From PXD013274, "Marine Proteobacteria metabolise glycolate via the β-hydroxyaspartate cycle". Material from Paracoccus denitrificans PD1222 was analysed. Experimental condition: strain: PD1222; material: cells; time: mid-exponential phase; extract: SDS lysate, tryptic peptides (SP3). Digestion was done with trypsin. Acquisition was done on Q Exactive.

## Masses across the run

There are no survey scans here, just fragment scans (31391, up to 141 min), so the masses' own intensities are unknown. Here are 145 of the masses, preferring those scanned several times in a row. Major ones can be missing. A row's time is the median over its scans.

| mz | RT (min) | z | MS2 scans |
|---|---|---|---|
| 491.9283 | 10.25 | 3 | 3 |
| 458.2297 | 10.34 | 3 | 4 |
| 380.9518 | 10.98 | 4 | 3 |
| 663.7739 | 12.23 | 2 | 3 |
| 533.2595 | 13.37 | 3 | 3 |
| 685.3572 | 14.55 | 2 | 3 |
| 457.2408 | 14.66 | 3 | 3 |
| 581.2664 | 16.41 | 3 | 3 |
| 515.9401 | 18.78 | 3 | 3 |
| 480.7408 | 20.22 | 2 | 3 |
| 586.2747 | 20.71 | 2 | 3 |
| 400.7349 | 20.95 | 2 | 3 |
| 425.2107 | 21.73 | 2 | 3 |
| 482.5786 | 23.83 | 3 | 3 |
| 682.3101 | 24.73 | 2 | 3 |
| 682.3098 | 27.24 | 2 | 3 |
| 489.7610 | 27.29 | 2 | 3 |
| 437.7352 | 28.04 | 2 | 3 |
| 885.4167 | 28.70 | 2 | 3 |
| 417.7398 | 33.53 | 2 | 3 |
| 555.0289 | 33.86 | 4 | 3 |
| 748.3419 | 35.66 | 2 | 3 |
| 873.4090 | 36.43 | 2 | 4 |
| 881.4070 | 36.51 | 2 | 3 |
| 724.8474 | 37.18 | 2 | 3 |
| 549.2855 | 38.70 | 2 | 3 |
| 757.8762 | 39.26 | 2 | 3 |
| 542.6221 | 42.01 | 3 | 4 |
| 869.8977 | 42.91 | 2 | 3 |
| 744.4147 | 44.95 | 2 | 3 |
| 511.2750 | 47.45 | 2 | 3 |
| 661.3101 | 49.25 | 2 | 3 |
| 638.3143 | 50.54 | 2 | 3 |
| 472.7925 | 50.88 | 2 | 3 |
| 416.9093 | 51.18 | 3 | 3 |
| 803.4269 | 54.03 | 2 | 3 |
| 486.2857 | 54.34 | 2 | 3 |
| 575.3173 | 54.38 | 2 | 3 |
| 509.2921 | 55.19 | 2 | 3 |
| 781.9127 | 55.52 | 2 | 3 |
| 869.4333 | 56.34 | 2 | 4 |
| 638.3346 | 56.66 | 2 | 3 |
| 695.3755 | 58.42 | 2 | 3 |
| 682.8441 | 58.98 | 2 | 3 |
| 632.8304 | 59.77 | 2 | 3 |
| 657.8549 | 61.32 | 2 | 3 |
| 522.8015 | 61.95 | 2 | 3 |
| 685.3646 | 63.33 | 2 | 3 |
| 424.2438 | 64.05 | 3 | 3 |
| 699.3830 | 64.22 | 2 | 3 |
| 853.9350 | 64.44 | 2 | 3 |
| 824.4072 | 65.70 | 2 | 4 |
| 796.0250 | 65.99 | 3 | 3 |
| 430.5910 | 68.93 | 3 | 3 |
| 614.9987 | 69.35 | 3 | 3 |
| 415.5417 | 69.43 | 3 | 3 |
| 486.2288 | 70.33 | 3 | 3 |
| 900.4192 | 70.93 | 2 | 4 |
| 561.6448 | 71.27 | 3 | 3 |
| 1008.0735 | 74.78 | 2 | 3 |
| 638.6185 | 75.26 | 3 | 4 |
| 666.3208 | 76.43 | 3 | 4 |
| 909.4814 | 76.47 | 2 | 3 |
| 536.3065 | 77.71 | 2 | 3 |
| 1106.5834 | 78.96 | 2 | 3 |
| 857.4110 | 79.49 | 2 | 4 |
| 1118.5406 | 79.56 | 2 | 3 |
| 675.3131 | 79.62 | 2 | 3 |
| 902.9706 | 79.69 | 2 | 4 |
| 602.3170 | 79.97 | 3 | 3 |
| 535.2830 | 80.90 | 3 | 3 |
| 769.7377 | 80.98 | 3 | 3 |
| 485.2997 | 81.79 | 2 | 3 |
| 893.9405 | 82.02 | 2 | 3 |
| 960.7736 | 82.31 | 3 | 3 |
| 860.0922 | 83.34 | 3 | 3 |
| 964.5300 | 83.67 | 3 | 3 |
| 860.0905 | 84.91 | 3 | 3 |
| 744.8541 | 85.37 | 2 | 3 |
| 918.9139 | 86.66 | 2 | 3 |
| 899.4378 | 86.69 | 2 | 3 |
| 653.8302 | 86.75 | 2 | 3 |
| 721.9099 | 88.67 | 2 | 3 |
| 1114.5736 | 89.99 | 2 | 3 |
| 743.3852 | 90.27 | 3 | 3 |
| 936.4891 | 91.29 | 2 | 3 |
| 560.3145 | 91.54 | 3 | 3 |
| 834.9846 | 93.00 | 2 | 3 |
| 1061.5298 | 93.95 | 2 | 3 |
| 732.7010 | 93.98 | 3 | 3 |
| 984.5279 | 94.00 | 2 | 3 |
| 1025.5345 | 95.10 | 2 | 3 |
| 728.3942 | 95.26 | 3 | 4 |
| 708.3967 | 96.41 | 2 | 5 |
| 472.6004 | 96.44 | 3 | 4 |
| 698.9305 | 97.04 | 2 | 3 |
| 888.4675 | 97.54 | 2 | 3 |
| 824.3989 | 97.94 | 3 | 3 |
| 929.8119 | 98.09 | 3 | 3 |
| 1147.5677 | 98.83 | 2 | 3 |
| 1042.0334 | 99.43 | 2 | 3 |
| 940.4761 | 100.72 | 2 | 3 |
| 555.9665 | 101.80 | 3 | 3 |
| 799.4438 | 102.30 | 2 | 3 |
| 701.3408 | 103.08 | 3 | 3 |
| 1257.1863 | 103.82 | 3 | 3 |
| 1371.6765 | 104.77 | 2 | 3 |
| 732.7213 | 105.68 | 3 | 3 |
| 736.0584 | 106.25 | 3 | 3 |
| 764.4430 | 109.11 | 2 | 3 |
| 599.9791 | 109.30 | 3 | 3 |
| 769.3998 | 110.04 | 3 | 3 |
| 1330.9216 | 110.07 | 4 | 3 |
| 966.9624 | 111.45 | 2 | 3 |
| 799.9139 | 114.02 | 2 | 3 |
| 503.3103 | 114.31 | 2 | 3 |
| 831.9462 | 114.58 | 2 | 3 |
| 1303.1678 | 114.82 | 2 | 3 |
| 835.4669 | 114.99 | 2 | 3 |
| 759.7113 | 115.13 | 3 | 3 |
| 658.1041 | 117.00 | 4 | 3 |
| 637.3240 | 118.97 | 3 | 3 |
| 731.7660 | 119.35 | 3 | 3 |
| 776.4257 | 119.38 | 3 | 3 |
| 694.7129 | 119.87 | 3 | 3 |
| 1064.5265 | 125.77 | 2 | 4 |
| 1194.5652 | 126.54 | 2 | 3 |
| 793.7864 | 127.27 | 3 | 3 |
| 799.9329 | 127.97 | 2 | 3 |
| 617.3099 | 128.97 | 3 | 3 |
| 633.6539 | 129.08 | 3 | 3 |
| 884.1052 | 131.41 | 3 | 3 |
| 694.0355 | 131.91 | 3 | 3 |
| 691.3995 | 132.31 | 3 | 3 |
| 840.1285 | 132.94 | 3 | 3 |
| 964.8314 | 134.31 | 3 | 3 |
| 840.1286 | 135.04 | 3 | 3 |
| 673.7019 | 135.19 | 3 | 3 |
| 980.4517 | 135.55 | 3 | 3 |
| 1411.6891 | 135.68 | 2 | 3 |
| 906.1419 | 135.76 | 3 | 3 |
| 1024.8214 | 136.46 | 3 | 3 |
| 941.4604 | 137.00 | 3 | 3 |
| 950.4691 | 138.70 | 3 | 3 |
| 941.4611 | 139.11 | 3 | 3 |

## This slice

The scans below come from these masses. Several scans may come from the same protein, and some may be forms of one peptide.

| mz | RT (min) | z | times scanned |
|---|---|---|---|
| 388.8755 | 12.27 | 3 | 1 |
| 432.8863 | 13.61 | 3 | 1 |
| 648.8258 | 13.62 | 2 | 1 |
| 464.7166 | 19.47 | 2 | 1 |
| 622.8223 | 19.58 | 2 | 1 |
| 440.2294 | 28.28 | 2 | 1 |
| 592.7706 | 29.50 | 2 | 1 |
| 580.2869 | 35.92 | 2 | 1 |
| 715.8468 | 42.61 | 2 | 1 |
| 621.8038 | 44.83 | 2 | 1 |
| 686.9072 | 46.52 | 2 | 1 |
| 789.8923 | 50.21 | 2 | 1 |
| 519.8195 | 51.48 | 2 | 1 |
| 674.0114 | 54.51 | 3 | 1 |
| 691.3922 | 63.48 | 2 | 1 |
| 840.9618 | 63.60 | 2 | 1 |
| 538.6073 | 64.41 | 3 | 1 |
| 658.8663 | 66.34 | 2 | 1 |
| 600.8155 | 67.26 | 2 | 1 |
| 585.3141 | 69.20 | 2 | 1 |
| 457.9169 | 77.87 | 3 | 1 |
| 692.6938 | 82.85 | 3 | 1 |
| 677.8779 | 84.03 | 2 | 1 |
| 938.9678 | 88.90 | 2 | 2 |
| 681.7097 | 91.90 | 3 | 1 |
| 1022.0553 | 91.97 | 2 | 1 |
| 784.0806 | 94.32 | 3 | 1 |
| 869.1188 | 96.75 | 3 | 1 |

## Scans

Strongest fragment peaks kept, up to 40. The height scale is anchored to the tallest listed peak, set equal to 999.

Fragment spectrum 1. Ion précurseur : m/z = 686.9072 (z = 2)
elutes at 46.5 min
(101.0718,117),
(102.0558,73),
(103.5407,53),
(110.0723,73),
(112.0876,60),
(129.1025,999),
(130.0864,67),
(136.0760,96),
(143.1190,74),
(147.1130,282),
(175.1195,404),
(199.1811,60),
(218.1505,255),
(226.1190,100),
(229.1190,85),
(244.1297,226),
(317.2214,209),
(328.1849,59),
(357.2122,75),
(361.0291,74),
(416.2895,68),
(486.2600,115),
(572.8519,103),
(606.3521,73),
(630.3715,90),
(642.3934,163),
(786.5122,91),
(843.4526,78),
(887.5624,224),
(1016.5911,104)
Annotation:
147.1130 y1 +K
218.1505 y2 +A
317.2214 y3 +V
416.2895 y4 +V
786.5122 y8
887.5624 y9 +T
1016.5911 y10 +E
572.8519 y11++ +K
630.3715 y12++ +D
229.1190 b2 +ID
357.2122 b3 +K
486.2600 b4 +E
129.1025 y1-H2O
130.0864 y1-NH3
102.0558 imm. E
Best match: IDKETSGLLVVAK
Confidence in the match: 0.99

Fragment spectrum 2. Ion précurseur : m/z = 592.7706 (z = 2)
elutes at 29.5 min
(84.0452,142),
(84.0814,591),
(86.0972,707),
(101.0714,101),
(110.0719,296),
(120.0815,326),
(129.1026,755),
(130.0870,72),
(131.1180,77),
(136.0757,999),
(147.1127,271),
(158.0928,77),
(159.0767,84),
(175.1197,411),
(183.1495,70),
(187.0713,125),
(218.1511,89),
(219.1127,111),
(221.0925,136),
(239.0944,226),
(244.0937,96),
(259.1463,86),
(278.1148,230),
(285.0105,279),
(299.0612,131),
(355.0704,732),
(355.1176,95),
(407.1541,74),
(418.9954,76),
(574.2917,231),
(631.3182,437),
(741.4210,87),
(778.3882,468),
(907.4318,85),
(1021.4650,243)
Annotation:
175.1197 y1 +R
574.2917 y5
631.3182 y6 +G
778.3882 y7 +F
907.4318 y8 +E
1021.4650 y10 +GG
221.0925 b2 +YG
278.1148 b3 +G
407.1541 b4 +E
158.0928 y1-NH3
159.0767 internal GE-CO
187.0713 internal GE
244.0937 internal NE
84.0452 imm. E-H2O
120.0815 imm. F
136.0757 imm. Y
Best match: YGGEFGGVNER
Confidence in the match: 0.99

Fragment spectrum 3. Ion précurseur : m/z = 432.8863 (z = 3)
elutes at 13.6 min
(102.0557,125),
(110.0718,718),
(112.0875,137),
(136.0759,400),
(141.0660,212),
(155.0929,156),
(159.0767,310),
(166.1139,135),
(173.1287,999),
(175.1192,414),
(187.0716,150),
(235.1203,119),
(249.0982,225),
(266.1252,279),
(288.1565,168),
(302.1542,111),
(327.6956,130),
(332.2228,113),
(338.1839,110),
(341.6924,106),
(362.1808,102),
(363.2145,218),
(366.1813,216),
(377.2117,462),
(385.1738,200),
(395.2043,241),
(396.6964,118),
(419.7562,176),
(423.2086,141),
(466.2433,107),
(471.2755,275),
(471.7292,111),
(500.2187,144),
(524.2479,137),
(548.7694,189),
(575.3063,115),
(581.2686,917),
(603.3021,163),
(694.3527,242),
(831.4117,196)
Annotation:
175.1192 y1 +R
395.2043 y3 +GY
524.2479 y4 +E
581.2686 y5 +G
694.3527 y6 +I
831.4117 y7 +H
548.7694 y9++ +HQ
366.1813 y9+++
338.1839 b3 +SLH
466.2433 b4 +Q
603.3021 b5 +H
302.1542 b5++
471.7292 b9-NH3++
173.1287 a2
575.3063 a5
159.0767 internal GE-CO
187.0716 internal GE
266.1252 internal HQ
102.0557 imm. E
110.0718 imm. H
112.0875 imm. R-NH3
136.0759 imm. Y
Best match: SLHQHIGEGYR
Confidence in the match: 0.99

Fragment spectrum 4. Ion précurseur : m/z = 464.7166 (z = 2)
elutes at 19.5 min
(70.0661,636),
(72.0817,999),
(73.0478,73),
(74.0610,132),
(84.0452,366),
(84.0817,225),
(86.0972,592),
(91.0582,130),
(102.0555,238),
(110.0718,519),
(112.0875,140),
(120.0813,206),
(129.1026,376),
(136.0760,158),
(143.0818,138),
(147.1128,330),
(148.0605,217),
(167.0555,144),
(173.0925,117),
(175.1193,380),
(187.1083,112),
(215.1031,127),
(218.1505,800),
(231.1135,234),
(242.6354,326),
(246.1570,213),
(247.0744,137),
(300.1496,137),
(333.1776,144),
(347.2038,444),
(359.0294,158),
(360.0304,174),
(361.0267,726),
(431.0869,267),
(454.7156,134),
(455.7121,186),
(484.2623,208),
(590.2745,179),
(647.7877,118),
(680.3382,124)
Annotation:
175.1193 y1 +R
246.1570 y2 +A
347.2038 y3 +T
484.2623 y4 +H
242.6354 y4++
300.1496 y5++ +D
84.0452 a1
231.1135 a2
455.7121 parent-H2O++
74.0610 imm. T
110.0718 imm. H
112.0875 imm. R-NH3
120.0813 imm. F
Best match: [Gln->pyro-Glu]-QFADHTAR
Confidence in the match: 0.99

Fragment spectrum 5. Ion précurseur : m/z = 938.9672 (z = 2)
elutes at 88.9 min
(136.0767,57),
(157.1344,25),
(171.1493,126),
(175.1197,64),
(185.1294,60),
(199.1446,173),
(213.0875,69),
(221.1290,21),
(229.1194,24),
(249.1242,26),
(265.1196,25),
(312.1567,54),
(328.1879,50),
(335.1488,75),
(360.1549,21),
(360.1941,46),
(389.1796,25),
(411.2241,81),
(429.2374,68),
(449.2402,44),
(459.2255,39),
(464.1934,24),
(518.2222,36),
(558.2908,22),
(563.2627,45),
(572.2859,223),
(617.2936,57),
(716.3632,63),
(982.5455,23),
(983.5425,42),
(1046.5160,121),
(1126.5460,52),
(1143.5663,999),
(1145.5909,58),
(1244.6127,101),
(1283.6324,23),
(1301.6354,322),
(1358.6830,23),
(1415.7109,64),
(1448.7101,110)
Annotation:
175.1197 y1 +R
335.1488 y2 +C[Carbamidomethyl]
464.1934 y3 +E
563.2627 y4 +V
1046.5160 y9
1143.5663 y10 +P
572.2859 y10++
1244.6127 y11 +T
1301.6354 y12 +G
1448.7101 y13 +F
199.1446 b2 +VV
328.1879 b3 +E
429.2374 b4 +T
1126.5460 y10-NH3
1283.6324 y12-H2O
411.2241 b4-H2O
558.2908 b5-H2O
716.3632 b7-H2O
171.1493 a2
221.1290 internal TF-CO
229.1194 internal VE
249.1242 internal TF
Best match: VVETFGTPPAAMLVEC[Carbamidomethyl]R
Confidence in the match: 0.99

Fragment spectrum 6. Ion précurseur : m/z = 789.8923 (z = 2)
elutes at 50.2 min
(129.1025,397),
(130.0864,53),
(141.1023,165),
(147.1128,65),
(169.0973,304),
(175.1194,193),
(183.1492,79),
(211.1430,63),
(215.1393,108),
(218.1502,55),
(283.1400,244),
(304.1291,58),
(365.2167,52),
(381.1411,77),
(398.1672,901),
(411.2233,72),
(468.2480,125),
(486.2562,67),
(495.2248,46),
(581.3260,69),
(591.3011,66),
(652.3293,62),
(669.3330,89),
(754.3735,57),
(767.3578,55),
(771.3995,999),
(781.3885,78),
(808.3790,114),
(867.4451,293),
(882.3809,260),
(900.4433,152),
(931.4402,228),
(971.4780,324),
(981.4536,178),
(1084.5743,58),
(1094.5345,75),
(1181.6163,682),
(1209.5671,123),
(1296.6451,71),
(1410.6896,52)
Annotation:
175.1194 y1 +R
771.3995 y7
900.4433 y8 +E
971.4780 y9 +A
1084.5743 y10 +I
1181.6163 y11 +P
1296.6451 y12 +D
1410.6896 y13 +N
169.0973 b2 +PA
283.1400 b3 +N
398.1672 b4 +D
495.2248 b5 +P
808.3790 b8 +IAE
754.3735 y7-NH3
381.1411 b4-NH3
141.1023 a2
183.1492 internal PI-CO
211.1430 internal PI
411.2233 internal PIAE
Best match: PANDPIAEPPSLSDR
Confidence in the match: 0.99

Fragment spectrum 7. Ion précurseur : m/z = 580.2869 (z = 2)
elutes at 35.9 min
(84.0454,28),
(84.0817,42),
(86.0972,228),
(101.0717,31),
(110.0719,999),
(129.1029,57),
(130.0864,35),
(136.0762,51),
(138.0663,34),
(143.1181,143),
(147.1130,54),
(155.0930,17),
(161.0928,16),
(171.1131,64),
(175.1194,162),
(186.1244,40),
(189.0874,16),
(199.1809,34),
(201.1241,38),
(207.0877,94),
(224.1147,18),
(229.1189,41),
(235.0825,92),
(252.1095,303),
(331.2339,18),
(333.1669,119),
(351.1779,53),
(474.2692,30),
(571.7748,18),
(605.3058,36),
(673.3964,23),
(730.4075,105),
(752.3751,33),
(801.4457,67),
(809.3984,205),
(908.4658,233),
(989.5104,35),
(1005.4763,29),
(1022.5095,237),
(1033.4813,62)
Annotation:
175.1194 y1 +R
474.2692 y4 +AVE
605.3058 y5 +M
752.3751 y6 +F
809.3984 y7 +G
908.4658 y8 +V
1022.5095 y9 +N
252.1095 b2 +HN
351.1779 b3 +V
1005.4763 y9-NH3
235.0825 b2-NH3
333.1669 b3-H2O
224.1147 a2
571.7748 parent-NH3++
143.1181 internal AV-CO
171.1131 internal AV
201.1241 internal VE-CO
229.1189 internal VE
84.0454 imm. E-H2O
110.0719 imm. H
Best match: HNVGFMAVER
Confidence in the match: 0.99

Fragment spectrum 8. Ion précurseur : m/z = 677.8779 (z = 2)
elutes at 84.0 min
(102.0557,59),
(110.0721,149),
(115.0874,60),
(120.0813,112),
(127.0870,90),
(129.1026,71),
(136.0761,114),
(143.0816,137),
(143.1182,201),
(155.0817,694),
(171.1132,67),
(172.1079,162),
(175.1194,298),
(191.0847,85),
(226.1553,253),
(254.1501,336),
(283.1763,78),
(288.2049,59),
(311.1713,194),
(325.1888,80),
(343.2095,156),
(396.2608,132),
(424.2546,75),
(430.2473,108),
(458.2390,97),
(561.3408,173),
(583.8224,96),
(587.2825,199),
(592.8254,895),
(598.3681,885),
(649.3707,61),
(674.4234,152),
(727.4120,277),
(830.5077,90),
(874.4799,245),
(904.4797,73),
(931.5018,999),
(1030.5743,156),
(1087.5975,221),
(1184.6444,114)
Annotation:
175.1194 y1 +R
288.2049 y2 +L
598.3681 y6
727.4120 y7 +E
874.4799 y8 +F
931.5018 y9 +G
1030.5743 y10 +V
1087.5975 y11 +G
1184.6444 y12 +P
592.8254 y12++
649.3707 y13++ +L
171.1132 b2 +GL
325.1888 b4 +PG
424.2546 b5 +V
583.8224 y12-H2O++
143.1182 a2
396.2608 a5
127.0870 internal PG-CO
155.0817 internal PG
254.1501 internal PGV
311.1713 internal PGVG
458.2390 internal PGVGF
587.2825 internal PGVGFE
102.0557 imm. E
120.0813 imm. F
Best match: GLPGVGFEPGGVLR
Confidence in the match: 0.99

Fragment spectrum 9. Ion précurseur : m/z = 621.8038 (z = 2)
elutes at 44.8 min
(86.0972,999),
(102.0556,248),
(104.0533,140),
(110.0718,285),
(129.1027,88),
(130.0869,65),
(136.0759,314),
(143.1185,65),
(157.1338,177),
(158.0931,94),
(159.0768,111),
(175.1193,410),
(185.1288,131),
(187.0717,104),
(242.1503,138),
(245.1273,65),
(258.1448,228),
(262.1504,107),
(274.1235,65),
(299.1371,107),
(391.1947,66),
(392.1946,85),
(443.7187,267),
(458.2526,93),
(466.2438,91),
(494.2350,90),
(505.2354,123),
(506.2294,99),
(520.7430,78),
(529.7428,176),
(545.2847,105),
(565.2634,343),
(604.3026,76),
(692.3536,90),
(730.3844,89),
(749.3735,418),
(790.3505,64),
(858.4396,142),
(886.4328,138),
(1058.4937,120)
Annotation:
175.1193 y1 +R
458.2526 y3 +PW
545.2847 y4 +S
692.3536 y5 +F
749.3735 y6 +G
886.4328 y7 +H
443.7187 y7++
529.7428 y9++ +GD
565.2634 y10++ +A
185.1288 b2 +IA
242.1503 b3 +G
494.2350 b5 +DH
158.0931 y1-NH3
520.7430 y9-H2O++
157.1338 a2
466.2438 a5
86.0972 imm. L/I
110.0718 imm. H
Best match: IAGDHGFSPWR
Confidence in the match: 0.99
Likely co-fragmented peptide: TGVIYYENDSDVNESR [z=3] - b2 159.0768, b3 258.1448, y2 262.1504, y3 391.1947, y4 505.2354, y5 604.3026

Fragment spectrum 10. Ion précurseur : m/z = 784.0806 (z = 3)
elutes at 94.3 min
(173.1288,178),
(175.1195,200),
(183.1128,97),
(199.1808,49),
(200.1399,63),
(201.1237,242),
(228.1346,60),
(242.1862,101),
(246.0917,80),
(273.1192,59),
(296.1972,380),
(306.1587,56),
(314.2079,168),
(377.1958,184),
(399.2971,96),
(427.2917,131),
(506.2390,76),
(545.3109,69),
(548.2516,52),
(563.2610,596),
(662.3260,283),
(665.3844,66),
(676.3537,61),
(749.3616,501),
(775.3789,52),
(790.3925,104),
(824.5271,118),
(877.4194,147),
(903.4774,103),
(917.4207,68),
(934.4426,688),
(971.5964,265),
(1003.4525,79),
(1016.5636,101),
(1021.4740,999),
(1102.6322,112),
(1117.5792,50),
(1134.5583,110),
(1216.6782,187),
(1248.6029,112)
Annotation:
175.1195 y1 +R
306.1587 y2 +M
377.1958 y3 +A
506.2390 y4 +E
563.2610 y5 +G
662.3260 y6 +V
749.3616 y7 +S
877.4194 y8 +Q
934.4426 y9 +G
1021.4740 y10 +S
1134.5583 y11 +L
1248.6029 y12 +N
201.1237 b2 +VT
314.2079 b3 +L
427.2917 b4 +L
824.5271 b8
971.5964 b9 +F
1102.6322 b10 +M
1216.6782 b11 +N
665.3844 b12++ +L
917.4207 y9-NH3
1117.5792 y21-NH3++
183.1128 b2-H2O
296.1972 b3-H2O
173.1288 a2
399.2971 a4
200.1399 internal NL-CO
228.1346 internal NL
242.1862 internal LK
246.0917 internal MN
273.1192 internal SGQ
548.2516 internal PATFM
Best match: VTLLKPATFMNLSGQSVGEAMR
Confidence in the match: 0.99

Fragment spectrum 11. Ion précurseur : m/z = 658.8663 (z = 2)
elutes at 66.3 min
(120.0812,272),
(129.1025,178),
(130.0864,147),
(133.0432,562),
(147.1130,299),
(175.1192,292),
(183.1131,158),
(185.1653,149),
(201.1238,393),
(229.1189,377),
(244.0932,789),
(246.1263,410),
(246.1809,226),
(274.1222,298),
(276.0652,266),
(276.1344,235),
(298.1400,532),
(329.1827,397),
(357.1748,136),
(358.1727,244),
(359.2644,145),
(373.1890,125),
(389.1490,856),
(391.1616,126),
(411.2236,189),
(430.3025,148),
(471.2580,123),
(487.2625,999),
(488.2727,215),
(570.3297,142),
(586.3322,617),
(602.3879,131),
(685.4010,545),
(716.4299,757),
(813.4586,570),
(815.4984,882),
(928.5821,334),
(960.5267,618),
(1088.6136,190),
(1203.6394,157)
Annotation:
147.1130 y1 +K
246.1809 y2 +V
359.2644 y3 +I
430.3025 y4 +A
602.3879 y6 +TA
716.4299 y7 +N
815.4984 y8 +V
928.5821 y9 +L
1088.6136 y10 +C[Carbamidomethyl]
1203.6394 y11 +D
229.1189 b2 +ID
389.1490 b3 +C[Carbamidomethyl]
129.1025 y1-H2O
130.0864 y1-NH3
201.1238 a2
358.1727 internal NTAA
373.1890 internal C[Carbamidomethyl]LV
133.0432 imm. C(cam)
Best match: IDC[Carbamidomethyl]LVNTAAIVK
Confidence in the match: 0.99
Likely co-fragmented peptide: AGDIFQVVPSQR [z=2] - y1 175.1192, b3 244.0932, b4 357.1748, y4 487.2625, y5 586.3322, y6 685.4010, y7 813.4586, y8 960.5267

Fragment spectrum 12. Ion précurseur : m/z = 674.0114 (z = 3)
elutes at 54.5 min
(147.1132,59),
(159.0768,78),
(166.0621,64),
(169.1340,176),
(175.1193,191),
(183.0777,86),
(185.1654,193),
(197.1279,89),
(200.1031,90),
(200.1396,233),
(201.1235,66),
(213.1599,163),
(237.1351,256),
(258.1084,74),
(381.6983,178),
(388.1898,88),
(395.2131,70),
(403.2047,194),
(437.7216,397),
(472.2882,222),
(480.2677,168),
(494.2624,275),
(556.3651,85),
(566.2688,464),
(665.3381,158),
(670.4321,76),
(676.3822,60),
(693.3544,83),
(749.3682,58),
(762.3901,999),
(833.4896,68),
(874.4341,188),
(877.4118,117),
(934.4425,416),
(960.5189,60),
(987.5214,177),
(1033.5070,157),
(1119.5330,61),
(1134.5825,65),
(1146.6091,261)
Annotation:
175.1193 y1 +R
403.2047 y4 +GGN
566.2688 y5 +Y
665.3381 y6 +V
762.3901 y7 +P
381.6983 y7++
877.4118 y8 +D
934.4425 y9 +G
1033.5070 y10 +V
237.1351 b2 +VH
874.4341 b9
437.7216 b9++
987.5214 b10 +L
494.2624 b10++
169.1340 internal PV-CO
185.1654 internal LV-CO
197.1279 internal PV
213.1599 internal LV
Best match: VHMAHAGLGLVGDPVYGGNR
Confidence in the match: 0.99

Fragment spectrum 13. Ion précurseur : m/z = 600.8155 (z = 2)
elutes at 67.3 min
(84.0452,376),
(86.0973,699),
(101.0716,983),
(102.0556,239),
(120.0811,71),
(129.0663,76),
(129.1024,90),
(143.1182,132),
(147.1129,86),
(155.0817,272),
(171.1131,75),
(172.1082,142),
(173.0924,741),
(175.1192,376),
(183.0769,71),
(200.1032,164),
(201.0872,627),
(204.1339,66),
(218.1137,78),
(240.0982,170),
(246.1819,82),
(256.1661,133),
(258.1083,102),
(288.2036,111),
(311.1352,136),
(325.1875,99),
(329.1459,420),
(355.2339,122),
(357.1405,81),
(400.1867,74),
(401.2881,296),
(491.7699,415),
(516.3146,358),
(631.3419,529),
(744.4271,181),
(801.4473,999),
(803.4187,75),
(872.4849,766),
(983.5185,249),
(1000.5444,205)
Annotation:
175.1192 y1 +R
288.2036 y2 +L
401.2881 y3 +L
516.3146 y4 +D
631.3419 y5 +D
744.4271 y6 +L
801.4473 y7 +G
872.4849 y8 +A
1000.5444 y9 +Q
201.0872 b2 +AE
329.1459 b3 +Q
400.1867 b4 +A
983.5185 y9-NH3
491.7699 y9-H2O++
183.0769 b2-H2O
311.1352 b3-H2O
173.0924 a2
129.0663 internal AG
143.1182 internal GL-CO
171.1131 internal GL
172.1082 internal QA-CO
200.1032 internal QA
240.0982 internal EQ-H2O
258.1083 internal EQ
84.0452 imm. E-H2O
86.0973 imm. L/I
101.0716 imm. Q
102.0556 imm. E
Best match: AEQAGLDDLLR
Confidence in the match: 0.99

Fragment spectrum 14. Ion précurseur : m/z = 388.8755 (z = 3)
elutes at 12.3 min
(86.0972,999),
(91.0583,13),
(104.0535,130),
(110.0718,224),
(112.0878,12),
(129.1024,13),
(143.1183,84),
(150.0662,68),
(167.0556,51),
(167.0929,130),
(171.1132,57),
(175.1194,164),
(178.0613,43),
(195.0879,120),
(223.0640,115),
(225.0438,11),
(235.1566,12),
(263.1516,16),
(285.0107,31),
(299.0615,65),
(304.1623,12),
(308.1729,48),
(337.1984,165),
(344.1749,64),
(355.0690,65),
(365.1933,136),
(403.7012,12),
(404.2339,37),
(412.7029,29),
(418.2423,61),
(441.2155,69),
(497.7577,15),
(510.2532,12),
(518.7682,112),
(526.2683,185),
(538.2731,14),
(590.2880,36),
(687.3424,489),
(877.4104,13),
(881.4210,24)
Annotation:
175.1194 y1 +R
418.2423 y3 +KD
590.2880 y5 +GD
687.3424 y6 +P
344.1749 y6++
412.7029 y7++ +H
881.4210 y8 +G
441.2155 y8++
497.7577 y9++ +I
526.2683 y10++ +G
171.1132 b2 +IG
403.7012 y7-H2O++
143.1183 a2
167.0929 internal GH-CO
195.0879 internal GH
308.1729 internal IGH
365.1933 internal GIGH
86.0972 imm. L/I
110.0718 imm. H
112.0878 imm. R-NH3
Best match: IGIGHPGDKDR
Confidence in the match: 0.99

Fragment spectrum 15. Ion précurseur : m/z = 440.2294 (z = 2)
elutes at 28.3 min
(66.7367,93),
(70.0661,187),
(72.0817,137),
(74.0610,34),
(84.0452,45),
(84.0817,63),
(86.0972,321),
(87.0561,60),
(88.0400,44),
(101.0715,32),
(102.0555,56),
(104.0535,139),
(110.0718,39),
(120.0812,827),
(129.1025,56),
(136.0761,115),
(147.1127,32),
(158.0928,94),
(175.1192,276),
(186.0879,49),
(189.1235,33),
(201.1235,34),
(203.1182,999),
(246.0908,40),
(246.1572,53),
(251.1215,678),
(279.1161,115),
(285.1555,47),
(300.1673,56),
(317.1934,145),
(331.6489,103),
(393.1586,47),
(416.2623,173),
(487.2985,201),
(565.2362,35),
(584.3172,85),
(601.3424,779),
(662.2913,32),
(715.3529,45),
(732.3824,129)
Annotation:
175.1192 y1 +R
246.1572 y2 +A
317.1934 y3 +A
416.2623 y4 +V
487.2985 y5 +A
601.3424 y6 +N
732.3824 y7 +M
279.1161 b2 +FM
393.1586 b3 +N
158.0928 y1-NH3
300.1673 y3-NH3
584.3172 y6-NH3
715.3529 y7-NH3
251.1215 a2
186.0879 internal NA
246.0908 internal MN
285.1555 internal NAV
72.0817 imm. V
87.0561 imm. N
104.0535 imm. M
120.0812 imm. F
Best match: FMNAVAAR
Confidence in the match: 0.99

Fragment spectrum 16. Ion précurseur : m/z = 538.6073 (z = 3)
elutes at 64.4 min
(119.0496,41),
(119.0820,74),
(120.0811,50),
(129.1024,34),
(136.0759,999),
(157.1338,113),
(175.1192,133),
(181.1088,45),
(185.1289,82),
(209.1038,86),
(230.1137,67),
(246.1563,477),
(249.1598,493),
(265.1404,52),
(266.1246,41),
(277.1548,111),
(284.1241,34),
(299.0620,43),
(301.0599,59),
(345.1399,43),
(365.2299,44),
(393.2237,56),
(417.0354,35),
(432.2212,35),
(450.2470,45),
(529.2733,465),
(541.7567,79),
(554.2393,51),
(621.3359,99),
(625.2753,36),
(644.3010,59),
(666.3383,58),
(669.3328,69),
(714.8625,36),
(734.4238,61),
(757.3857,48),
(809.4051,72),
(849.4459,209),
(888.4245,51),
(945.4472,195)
Annotation:
175.1192 y1 +R
246.1563 y2 +A
432.2212 y4 +AD
529.2733 y5 +P
265.1404 y5++
644.3010 y6 +D
757.3857 y7 +I
888.4245 y8 +M
945.4472 y9 +G
541.7567 y10++ +H
669.3328 y13++ +AIA
277.1548 b2 +YL
249.1598 a2
157.1338 internal LA-CO
181.1088 internal AH-CO
185.1289 internal LA
209.1038 internal AH
266.1246 internal AHG
284.1241 internal DPA
393.2237 internal AIAH
136.0759 imm. Y
Best match: YLAIAHGMIDPADAR
Confidence in the match: 0.99

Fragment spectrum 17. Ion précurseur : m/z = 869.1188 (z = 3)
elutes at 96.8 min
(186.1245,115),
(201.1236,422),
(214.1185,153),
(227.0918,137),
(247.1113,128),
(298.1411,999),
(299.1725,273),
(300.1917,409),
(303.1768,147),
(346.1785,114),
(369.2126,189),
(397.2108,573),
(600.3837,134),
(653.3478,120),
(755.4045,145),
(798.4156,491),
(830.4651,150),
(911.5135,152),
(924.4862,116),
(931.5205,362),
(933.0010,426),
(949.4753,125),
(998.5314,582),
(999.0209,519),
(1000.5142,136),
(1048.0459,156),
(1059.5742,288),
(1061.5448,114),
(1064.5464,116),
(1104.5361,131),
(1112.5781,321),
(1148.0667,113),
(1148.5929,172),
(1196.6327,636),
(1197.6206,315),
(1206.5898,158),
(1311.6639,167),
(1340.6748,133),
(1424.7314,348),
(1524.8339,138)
Annotation:
303.1768 y3 +AGR
600.3837 y6 +ALI
830.4651 y8 +TE
931.5205 y9 +T
1059.5742 y10 +Q
1196.6327 y11 +H
1311.6639 y12 +D
1424.7314 y13 +L
933.0010 y17++
998.5314 y18++ +M
1048.0459 y19++ +V
1112.5781 y20++ +E
214.1185 b3 +GGV
924.4862 y17-NH3++
186.1245 a3
298.1411 internal PAE
397.2108 internal VPAE
Best match: GGVPAEVMQNVVLDHQTTEALIAGR
Confidence in the match: 0.99

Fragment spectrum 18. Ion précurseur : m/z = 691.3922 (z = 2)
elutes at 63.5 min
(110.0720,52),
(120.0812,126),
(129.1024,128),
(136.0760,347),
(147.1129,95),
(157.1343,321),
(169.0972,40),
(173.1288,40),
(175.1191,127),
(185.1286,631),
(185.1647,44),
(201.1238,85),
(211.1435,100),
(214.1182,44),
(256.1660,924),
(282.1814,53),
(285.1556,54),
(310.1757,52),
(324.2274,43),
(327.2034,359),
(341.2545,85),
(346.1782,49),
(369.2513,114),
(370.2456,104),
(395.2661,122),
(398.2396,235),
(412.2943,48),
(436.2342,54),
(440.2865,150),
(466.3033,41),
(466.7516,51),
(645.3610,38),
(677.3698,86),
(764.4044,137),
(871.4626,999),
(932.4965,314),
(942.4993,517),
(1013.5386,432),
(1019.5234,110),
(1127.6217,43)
Annotation:
175.1191 y1 +R
871.4626 y8
436.2342 y8++
942.4993 y9 +A
1013.5386 y10 +A
185.1286 b2 +AL
256.1660 b3 +A
369.2513 b4 +L
440.2865 b5 +A
157.1343 a2
341.2545 a4
412.2943 a5
169.0972 internal AP
327.2034 internal ALAA
Best match: ALALAAPEQAALSR
Confidence in the match: 0.99
Likely co-fragmented peptide: LSYSPASGGGALFR [z=2] - b2 201.1238, y7 677.3698, y8 764.4044, y10 932.4965, y11 1019.5234

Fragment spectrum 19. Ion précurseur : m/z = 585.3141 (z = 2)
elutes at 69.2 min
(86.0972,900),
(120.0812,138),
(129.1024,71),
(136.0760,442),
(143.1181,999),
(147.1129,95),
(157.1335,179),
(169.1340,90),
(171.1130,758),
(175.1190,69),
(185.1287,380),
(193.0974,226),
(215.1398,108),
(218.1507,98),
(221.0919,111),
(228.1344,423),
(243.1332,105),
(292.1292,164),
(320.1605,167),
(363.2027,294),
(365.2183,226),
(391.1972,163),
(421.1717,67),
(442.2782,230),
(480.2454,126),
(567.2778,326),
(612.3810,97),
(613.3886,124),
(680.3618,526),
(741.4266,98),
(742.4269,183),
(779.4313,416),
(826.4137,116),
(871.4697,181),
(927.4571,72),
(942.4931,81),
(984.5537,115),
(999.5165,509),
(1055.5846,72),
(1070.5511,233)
Annotation:
147.1129 y1 +K
218.1507 y2 +A
365.2183 y3 +F
480.2454 y4 +D
567.2778 y5 +S
680.3618 y6 +L
779.4313 y7 +V
942.4931 y8 +Y
999.5165 y9 +G
1070.5511 y10 +A
171.1130 b2 +VA
228.1344 b3 +G
391.1972 b4 +Y
129.1024 y1-H2O
143.1181 a2
363.2027 a4
193.0974 internal GY-CO
221.0919 internal GY
292.1292 internal AGY
320.1605 internal GYV
421.1717 internal SDFA
86.0972 imm. L/I
120.0812 imm. F
136.0760 imm. Y
Best match: VAGYVLSDFAK
Confidence in the match: 0.99

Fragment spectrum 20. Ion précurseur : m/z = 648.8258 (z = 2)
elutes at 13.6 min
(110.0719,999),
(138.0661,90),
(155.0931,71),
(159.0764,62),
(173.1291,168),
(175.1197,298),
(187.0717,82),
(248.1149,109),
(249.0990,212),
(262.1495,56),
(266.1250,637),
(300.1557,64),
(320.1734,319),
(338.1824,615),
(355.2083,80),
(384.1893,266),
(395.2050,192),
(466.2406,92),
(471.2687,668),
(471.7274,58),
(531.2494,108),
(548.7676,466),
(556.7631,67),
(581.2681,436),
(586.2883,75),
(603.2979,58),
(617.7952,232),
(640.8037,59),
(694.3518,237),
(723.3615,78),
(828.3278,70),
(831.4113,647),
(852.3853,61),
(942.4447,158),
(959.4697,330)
The same neutral mass as scan 3, in a different charge state and at about the same time. The peaks in common include that scan's b4, b5, y1, y3, y5, y6, y7 and y9++.
Annotation:
175.1197 y1 +R
395.2050 y3 +GY
581.2681 y5 +GE
694.3518 y6 +I
831.4113 y7 +H
548.7676 y9++ +HQ
338.1824 b3 +SLH
466.2406 b4 +Q
603.2979 b5 +H
959.4697 b9
320.1734 b3-H2O
942.4447 b9-NH3
471.7274 b9-NH3++
173.1291 a2
159.0764 internal GE-CO
187.0717 internal GE
266.1250 internal HQ
300.1557 internal IGE
110.0719 imm. H
Best match: SLHQHIGEGYR
Confidence in the match: 0.99

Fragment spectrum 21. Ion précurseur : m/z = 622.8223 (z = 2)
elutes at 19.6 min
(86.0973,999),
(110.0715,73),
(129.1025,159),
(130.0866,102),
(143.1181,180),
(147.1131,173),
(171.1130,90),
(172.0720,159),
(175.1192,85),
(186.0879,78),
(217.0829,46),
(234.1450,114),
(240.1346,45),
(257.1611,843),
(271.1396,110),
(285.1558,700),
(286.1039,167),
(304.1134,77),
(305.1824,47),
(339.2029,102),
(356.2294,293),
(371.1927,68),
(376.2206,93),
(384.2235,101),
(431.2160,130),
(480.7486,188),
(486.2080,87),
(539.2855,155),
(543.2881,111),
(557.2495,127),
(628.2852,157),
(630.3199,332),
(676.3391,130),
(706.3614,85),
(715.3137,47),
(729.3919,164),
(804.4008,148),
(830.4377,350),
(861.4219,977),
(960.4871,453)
Annotation:
147.1131 y1 +K
234.1450 y2 +S
305.1824 y3 +A
376.2206 y4 +A
539.2855 y5 +Y
676.3391 y6 +H
804.4008 y8 +GA
861.4219 y9 +G
431.2160 y9++
960.4871 y10 +V
480.7486 y10++
172.0720 b3 +GGG
285.1558 b4 +L
384.2235 b5 +V
706.3614 b9
129.1025 y1-H2O
130.0866 y1-NH3
257.1611 a4
356.2294 a5
143.1181 internal GL-CO
171.1130 internal GL
186.0879 internal GGA
86.0973 imm. L/I
110.0715 imm. H
Best match: GGGLVGGAHYAASK
Confidence in the match: 0.99
Likely co-fragmented peptide: ESSITVSGGGGPAK [z=2] - b2 217.0829, b3 304.1134, y7 543.2881, y8 630.3199, y9 729.3919, y10 830.4377

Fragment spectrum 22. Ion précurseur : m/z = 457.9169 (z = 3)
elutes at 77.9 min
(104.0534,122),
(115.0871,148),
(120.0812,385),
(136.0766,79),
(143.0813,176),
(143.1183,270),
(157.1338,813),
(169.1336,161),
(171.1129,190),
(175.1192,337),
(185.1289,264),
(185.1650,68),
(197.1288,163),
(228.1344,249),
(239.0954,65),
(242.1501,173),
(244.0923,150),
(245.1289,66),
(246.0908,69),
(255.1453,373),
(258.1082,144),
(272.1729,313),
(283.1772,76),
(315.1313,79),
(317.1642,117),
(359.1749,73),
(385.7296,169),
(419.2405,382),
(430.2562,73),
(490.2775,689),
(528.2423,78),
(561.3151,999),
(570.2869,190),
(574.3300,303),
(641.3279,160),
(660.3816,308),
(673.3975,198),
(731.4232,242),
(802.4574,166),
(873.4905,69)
Annotation:
175.1192 y1 +R
272.1729 y2 +P
419.2405 y3 +F
490.2775 y4 +A
561.3151 y5 +A
660.3816 y6 +V
731.4232 y7 +A
802.4574 y8 +A
873.4905 y9 +A
185.1289 b2 +AL
242.1501 b3 +G
570.2869 b7
641.3279 b8 +A
255.1453 y2-NH3
157.1338 a2
115.0871 internal AA-CO
143.0813 internal AA
143.1183 internal LG-CO
171.1129 internal LG
244.0923 internal GAD
245.1289 internal FP
258.1082 internal ADA
315.1313 internal GADA
120.0812 imm. F
Best match: ALGADAAAAVAAFPR
Confidence in the match: 0.99

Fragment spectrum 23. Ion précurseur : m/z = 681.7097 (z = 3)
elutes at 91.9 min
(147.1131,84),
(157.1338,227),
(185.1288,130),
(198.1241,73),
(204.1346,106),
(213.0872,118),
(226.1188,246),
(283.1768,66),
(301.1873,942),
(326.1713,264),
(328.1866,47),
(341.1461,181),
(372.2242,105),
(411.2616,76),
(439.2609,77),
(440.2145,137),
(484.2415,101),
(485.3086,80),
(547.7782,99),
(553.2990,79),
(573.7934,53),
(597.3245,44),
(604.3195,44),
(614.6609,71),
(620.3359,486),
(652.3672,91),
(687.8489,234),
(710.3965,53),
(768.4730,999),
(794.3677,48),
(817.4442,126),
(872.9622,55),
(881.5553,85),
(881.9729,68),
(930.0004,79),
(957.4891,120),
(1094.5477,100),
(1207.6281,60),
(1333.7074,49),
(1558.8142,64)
Annotation:
147.1131 y1 +K
204.1346 y2 +G
301.1873 y3 +P
372.2242 y4 +A
485.3086 y5 +L
957.4891 y9
1094.5477 y10 +H
547.7782 y10++
1207.6281 y11 +L
604.3195 y11++
710.3965 y13++ +IV
817.4442 y15++ +DV
930.0004 y17++ +PQ
620.3359 y17+++
185.1288 b2 +LA
1558.8142 b14
283.1768 y3-H2O
872.9622 y16-NH3++
157.1338 a2
198.1241 internal PQ-CO
226.1188 internal PQ
328.1866 internal DVI
341.1461 internal PQD
440.2145 internal PQDV
553.2990 internal PQDVI
652.3672 internal PQDVIV
Best match: LAPQDVIVLHDELDLAPGK
Confidence in the match: 0.99

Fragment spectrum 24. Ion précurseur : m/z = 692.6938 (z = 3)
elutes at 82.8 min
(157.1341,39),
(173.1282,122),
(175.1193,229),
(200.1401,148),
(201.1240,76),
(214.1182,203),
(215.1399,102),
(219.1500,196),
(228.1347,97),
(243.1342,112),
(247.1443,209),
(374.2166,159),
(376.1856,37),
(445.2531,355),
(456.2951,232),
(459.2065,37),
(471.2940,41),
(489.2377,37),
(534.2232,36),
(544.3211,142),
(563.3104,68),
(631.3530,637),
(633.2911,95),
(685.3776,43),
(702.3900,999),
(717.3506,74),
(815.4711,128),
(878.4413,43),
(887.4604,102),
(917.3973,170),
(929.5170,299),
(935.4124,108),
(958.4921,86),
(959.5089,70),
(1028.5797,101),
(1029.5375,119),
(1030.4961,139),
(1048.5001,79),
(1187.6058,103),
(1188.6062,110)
Annotation:
175.1193 y1 +R
374.2166 y3 +AQ
445.2531 y4 +A
544.3211 y5 +V
631.3530 y6 +S
702.3900 y7 +A
815.4711 y8 +I
929.5170 y9 +N
1028.5797 y10 +V
247.1443 b2 +VF
376.1856 b3 +E
633.2911 b5 +EQ
935.4124 b9
1048.5001 b10 +I
685.3776 y14-NH3++
917.3973 b9-H2O
219.1500 a2
200.1401 internal NI-CO
214.1182 internal VN
215.1399 internal TI
228.1347 internal NI
534.2232 internal FEEQ
Best match: VFEEQGSGTIVNIASVAAQR
Confidence in the match: 0.99

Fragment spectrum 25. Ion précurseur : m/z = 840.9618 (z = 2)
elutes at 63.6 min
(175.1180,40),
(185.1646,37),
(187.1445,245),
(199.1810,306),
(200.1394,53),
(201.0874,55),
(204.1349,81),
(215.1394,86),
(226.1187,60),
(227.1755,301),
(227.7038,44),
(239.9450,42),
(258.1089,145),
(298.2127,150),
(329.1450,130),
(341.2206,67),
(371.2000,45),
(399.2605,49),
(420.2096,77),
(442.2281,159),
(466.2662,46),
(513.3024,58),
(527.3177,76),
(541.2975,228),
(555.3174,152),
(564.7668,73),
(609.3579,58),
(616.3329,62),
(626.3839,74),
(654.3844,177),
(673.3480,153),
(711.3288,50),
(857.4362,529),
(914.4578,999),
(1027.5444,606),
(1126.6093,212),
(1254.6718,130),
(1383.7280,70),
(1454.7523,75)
Annotation:
204.1349 y2 +GK
420.2096 y4 +TD
616.3329 y6 +PV
673.3480 y7 +G
857.4362 y9 +PS
914.4578 y10 +G
1027.5444 y11 +L
1126.6093 y12 +V
1254.6718 y14 +GA
1383.7280 y15 +E
1454.7523 y16 +A
227.1755 b2 +LI
298.2127 b3 +A
555.3174 b6 +EGA
654.3844 b7 +V
466.2662 b5-H2O
199.1810 a2
527.3177 a6
626.3839 a7
201.0874 internal AE
258.1089 internal AEG
329.1450 internal AEGA
341.2206 internal GAVL
Best match: LIAEGAVLGPSGPVTDGK
Confidence in the match: 0.99

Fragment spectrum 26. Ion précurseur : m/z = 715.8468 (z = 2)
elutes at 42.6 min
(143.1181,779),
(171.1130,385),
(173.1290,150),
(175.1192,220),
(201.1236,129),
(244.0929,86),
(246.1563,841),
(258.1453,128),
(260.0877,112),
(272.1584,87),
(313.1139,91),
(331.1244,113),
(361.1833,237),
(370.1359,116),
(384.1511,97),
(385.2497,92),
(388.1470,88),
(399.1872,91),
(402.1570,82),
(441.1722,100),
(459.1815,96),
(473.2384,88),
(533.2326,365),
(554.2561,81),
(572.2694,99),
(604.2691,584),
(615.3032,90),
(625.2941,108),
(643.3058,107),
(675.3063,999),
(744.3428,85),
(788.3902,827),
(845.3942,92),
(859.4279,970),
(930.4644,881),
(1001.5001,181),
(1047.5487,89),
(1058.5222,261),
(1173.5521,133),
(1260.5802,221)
Annotation:
175.1192 y1 +R
246.1563 y2 +A
361.1833 y3 +D
533.2326 y5 +GD
604.2691 y6 +A
675.3063 y7 +A
788.3902 y8 +L
859.4279 y9 +A
930.4644 y10 +A
1001.5001 y11 +A
1058.5222 y12 +G
1173.5521 y13 +D
1260.5802 y14 +S
171.1130 b2 +GI
258.1453 b3 +S
572.2694 b7
643.3058 b8 +A
459.1815 y4-NH3
554.2561 b7-H2O
625.2941 b8-H2O
143.1181 a2
173.1290 internal IS-CO
201.1236 internal IS
244.0929 internal DGA
260.0877 internal SDG
331.1244 internal SDGA
Best match: GISDGAAALAAGDDAR
Confidence in the match: 0.99

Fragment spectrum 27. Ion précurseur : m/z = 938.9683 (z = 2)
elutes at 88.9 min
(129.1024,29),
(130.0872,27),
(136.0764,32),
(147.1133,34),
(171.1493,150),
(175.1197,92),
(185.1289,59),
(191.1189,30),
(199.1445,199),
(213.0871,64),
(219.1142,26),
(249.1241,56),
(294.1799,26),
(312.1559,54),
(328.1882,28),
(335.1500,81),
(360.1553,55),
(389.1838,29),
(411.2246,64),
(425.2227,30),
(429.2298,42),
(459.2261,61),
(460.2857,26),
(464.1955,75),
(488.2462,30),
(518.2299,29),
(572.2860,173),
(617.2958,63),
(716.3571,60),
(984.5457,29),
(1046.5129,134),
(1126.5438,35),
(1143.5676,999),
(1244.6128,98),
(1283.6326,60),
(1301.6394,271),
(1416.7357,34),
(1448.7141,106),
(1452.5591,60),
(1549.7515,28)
Same precursor as scan 5 and at about the same time. The peaks in common include scan 5's y2, y3, y9, y10, y10++, y11, y12 and y13.
Annotation:
175.1197 y1 +R
335.1500 y2 +C[Carbamidomethyl]
464.1955 y3 +E
1046.5129 y9
1143.5676 y10 +P
572.2860 y10++
1244.6128 y11 +T
1301.6394 y12 +G
1448.7141 y13 +F
1549.7515 y14 +T
199.1445 b2 +VV
328.1882 b3 +E
429.2298 b4 +T
1126.5438 y10-NH3
1283.6326 y12-H2O
411.2246 b4-H2O
716.3571 b7-H2O
171.1493 a2
249.1241 internal TF
Best match: VVETFGTPPAAMLVEC[Carbamidomethyl]R
Confidence in the match: 0.99

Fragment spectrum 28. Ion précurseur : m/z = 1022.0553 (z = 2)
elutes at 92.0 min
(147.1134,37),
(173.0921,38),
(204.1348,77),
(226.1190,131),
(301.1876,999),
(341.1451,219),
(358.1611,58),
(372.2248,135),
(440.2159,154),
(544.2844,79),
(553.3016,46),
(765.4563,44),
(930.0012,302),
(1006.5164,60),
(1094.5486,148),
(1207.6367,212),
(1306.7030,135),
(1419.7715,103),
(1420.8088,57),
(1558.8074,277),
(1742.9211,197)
Same neutral mass as scan 23, at another charge and at about the same time. Shared peaks include scan 23's b14, y1, y2, y3, y4, y10, y11 and y17++.
Annotation:
147.1134 y1 +K
204.1348 y2 +G
301.1876 y3 +P
372.2248 y4 +A
1094.5486 y10
1207.6367 y11 +L
1306.7030 y12 +V
930.0012 y17++
1558.8074 b14
1742.9211 b16 +LA
226.1190 internal PQ
341.1451 internal PQD
358.1611 internal DEL
440.2159 internal PQDV
553.3016 internal PQDVI
Best match: LAPQDVIVLHDELDLAPGK
Confidence in the match: 0.99

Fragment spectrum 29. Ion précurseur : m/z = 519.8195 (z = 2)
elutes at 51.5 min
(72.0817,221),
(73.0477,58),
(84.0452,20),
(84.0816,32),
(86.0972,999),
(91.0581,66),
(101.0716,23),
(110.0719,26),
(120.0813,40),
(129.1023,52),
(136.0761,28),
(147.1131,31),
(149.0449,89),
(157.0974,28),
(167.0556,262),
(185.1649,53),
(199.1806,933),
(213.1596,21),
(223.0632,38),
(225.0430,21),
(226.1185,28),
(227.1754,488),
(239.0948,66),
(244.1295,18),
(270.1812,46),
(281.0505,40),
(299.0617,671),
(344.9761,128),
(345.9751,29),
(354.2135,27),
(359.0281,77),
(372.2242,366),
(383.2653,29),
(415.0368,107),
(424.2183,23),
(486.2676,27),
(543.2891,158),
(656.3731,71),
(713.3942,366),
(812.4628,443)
Annotation:
147.1131 y1 +K
372.2242 y4 +PGA
486.2676 y5 +N
543.2891 y6 +G
656.3731 y7 +L
713.3942 y8 +G
812.4628 y9 +V
227.1754 b2 +LI
383.2653 b4 +VG
129.1023 y1-H2O
354.2135 y4-H2O
199.1806 a2
157.0974 internal VG
185.1649 internal IV-CO
213.1596 internal IV
226.1185 internal PGA
270.1812 internal IVG
72.0817 imm. V
84.0816 imm. K-NH3
86.0972 imm. L/I
Best match: LIVGLGNPGAK
Confidence in the match: 0.99

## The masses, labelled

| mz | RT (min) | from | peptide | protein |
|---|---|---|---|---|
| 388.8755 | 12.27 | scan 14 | IGIGHPGDKDR | pth |
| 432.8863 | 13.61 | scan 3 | SLHQHIGEGYR | pth |
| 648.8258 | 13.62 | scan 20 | SLHQHIGEGYR | pth |
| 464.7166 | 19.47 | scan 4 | [Gln->pyro-Glu]-QFADHTAR | Ribosomal large subunit pseudouridine synthase D (A1B463) |
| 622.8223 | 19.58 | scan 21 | GGGLVGGAHYAASK | Short-chain dehydrogenase/reductase SDR (A1AYG8) |
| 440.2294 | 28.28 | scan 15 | FMNAVAAR | pth |
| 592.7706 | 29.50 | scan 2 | YGGEFGGVNER | Aldehyde dehydrogenase (A1BAR7) |
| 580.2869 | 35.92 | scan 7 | HNVGFMAVER | pth |
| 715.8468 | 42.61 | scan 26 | GISDGAAALAAGDDAR | pth |
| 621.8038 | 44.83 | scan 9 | IAGDHGFSPWR | pth |
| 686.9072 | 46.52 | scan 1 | IDKETSGLLVVAK | Ribosomal large subunit pseudouridine synthase D (A1B463) |
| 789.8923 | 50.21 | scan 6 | PANDPIAEPPSLSDR | pth |
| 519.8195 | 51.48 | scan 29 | LIVGLGNPGAK | pth |
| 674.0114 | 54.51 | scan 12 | VHMAHAGLGLVGDPVYGGNR | Ribosomal large subunit pseudouridine synthase D (A1B463) |
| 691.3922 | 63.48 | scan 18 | ALALAAPEQAALSR | Ribosomal large subunit pseudouridine synthase D (A1B463) |
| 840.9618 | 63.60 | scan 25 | LIAEGAVLGPSGPVTDGK | Ribosomal large subunit pseudouridine synthase D (A1B463) |
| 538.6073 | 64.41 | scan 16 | YLAIAHGMIDPADAR | Ribosomal large subunit pseudouridine synthase D (A1B463) |
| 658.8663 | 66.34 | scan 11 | IDC[Carbamidomethyl]LVNTAAIVK | Short-chain dehydrogenase/reductase SDR (A1AYG8) |
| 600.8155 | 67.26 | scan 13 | AEQAGLDDLLR | pth |
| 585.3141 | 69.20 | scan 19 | VAGYVLSDFAK | pth |
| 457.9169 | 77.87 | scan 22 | ALGADAAAAVAAFPR | Ribosomal large subunit pseudouridine synthase D (A1B463) |
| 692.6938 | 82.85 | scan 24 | VFEEQGSGTIVNIASVAAQR | Short-chain dehydrogenase/reductase SDR (A1AYG8) |
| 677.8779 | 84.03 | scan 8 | GLPGVGFEPGGVLR | Ribosomal large subunit pseudouridine synthase D (A1B463) |
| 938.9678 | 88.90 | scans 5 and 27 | VVETFGTPPAAMLVEC[Carbamidomethyl]R | Ribosomal large subunit pseudouridine synthase D (A1B463) |
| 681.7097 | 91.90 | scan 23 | LAPQDVIVLHDELDLAPGK | pth |
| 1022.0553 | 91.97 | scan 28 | LAPQDVIVLHDELDLAPGK | pth |
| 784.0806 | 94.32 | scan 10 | VTLLKPATFMNLSGQSVGEAMR | pth |
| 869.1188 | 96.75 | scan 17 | GGVPAEVMQNVVLDHQTTEALIAGR | Aldehyde dehydrogenase (A1BAR7) |

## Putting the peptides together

- Scans 1, 4, 5, 8, 12, 16, 18, 22, 25 and 27: 9 peptides of Ribosomal large subunit pseudouridine synthase D (Pden_2215, A1B463). These scans cover residues 19-32, 38-55, 140-152, 163-170, 173-187, 190-203, 234-250, 261-280 and 286-300 of its 341 residues.
- Scans 2 and 17: 2 peptides of Aldehyde dehydrogenase (Pden_4548, A1BAR7). These scans cover residues 81-91 and 175-199 of its 462 residues.
- Scans 3, 6, 7, 9, 10, 13, 14, 15, 19, 20, 23, 26, 28 and 29: 12 peptides of Peptidyl-tRNA hydrolase (pth, A1B1H5). These scans cover residues 3-13, 19-39, 56-77, 81-99, 116-126, 130-186 and 212-226 of its 235 residues.
- Scans 11, 21 and 24: 3 peptides of Short-chain dehydrogenase/reductase SDR (Pden_0196, A1AYG8). These scans cover residues 106-117 and 150-183 of its 273 residues.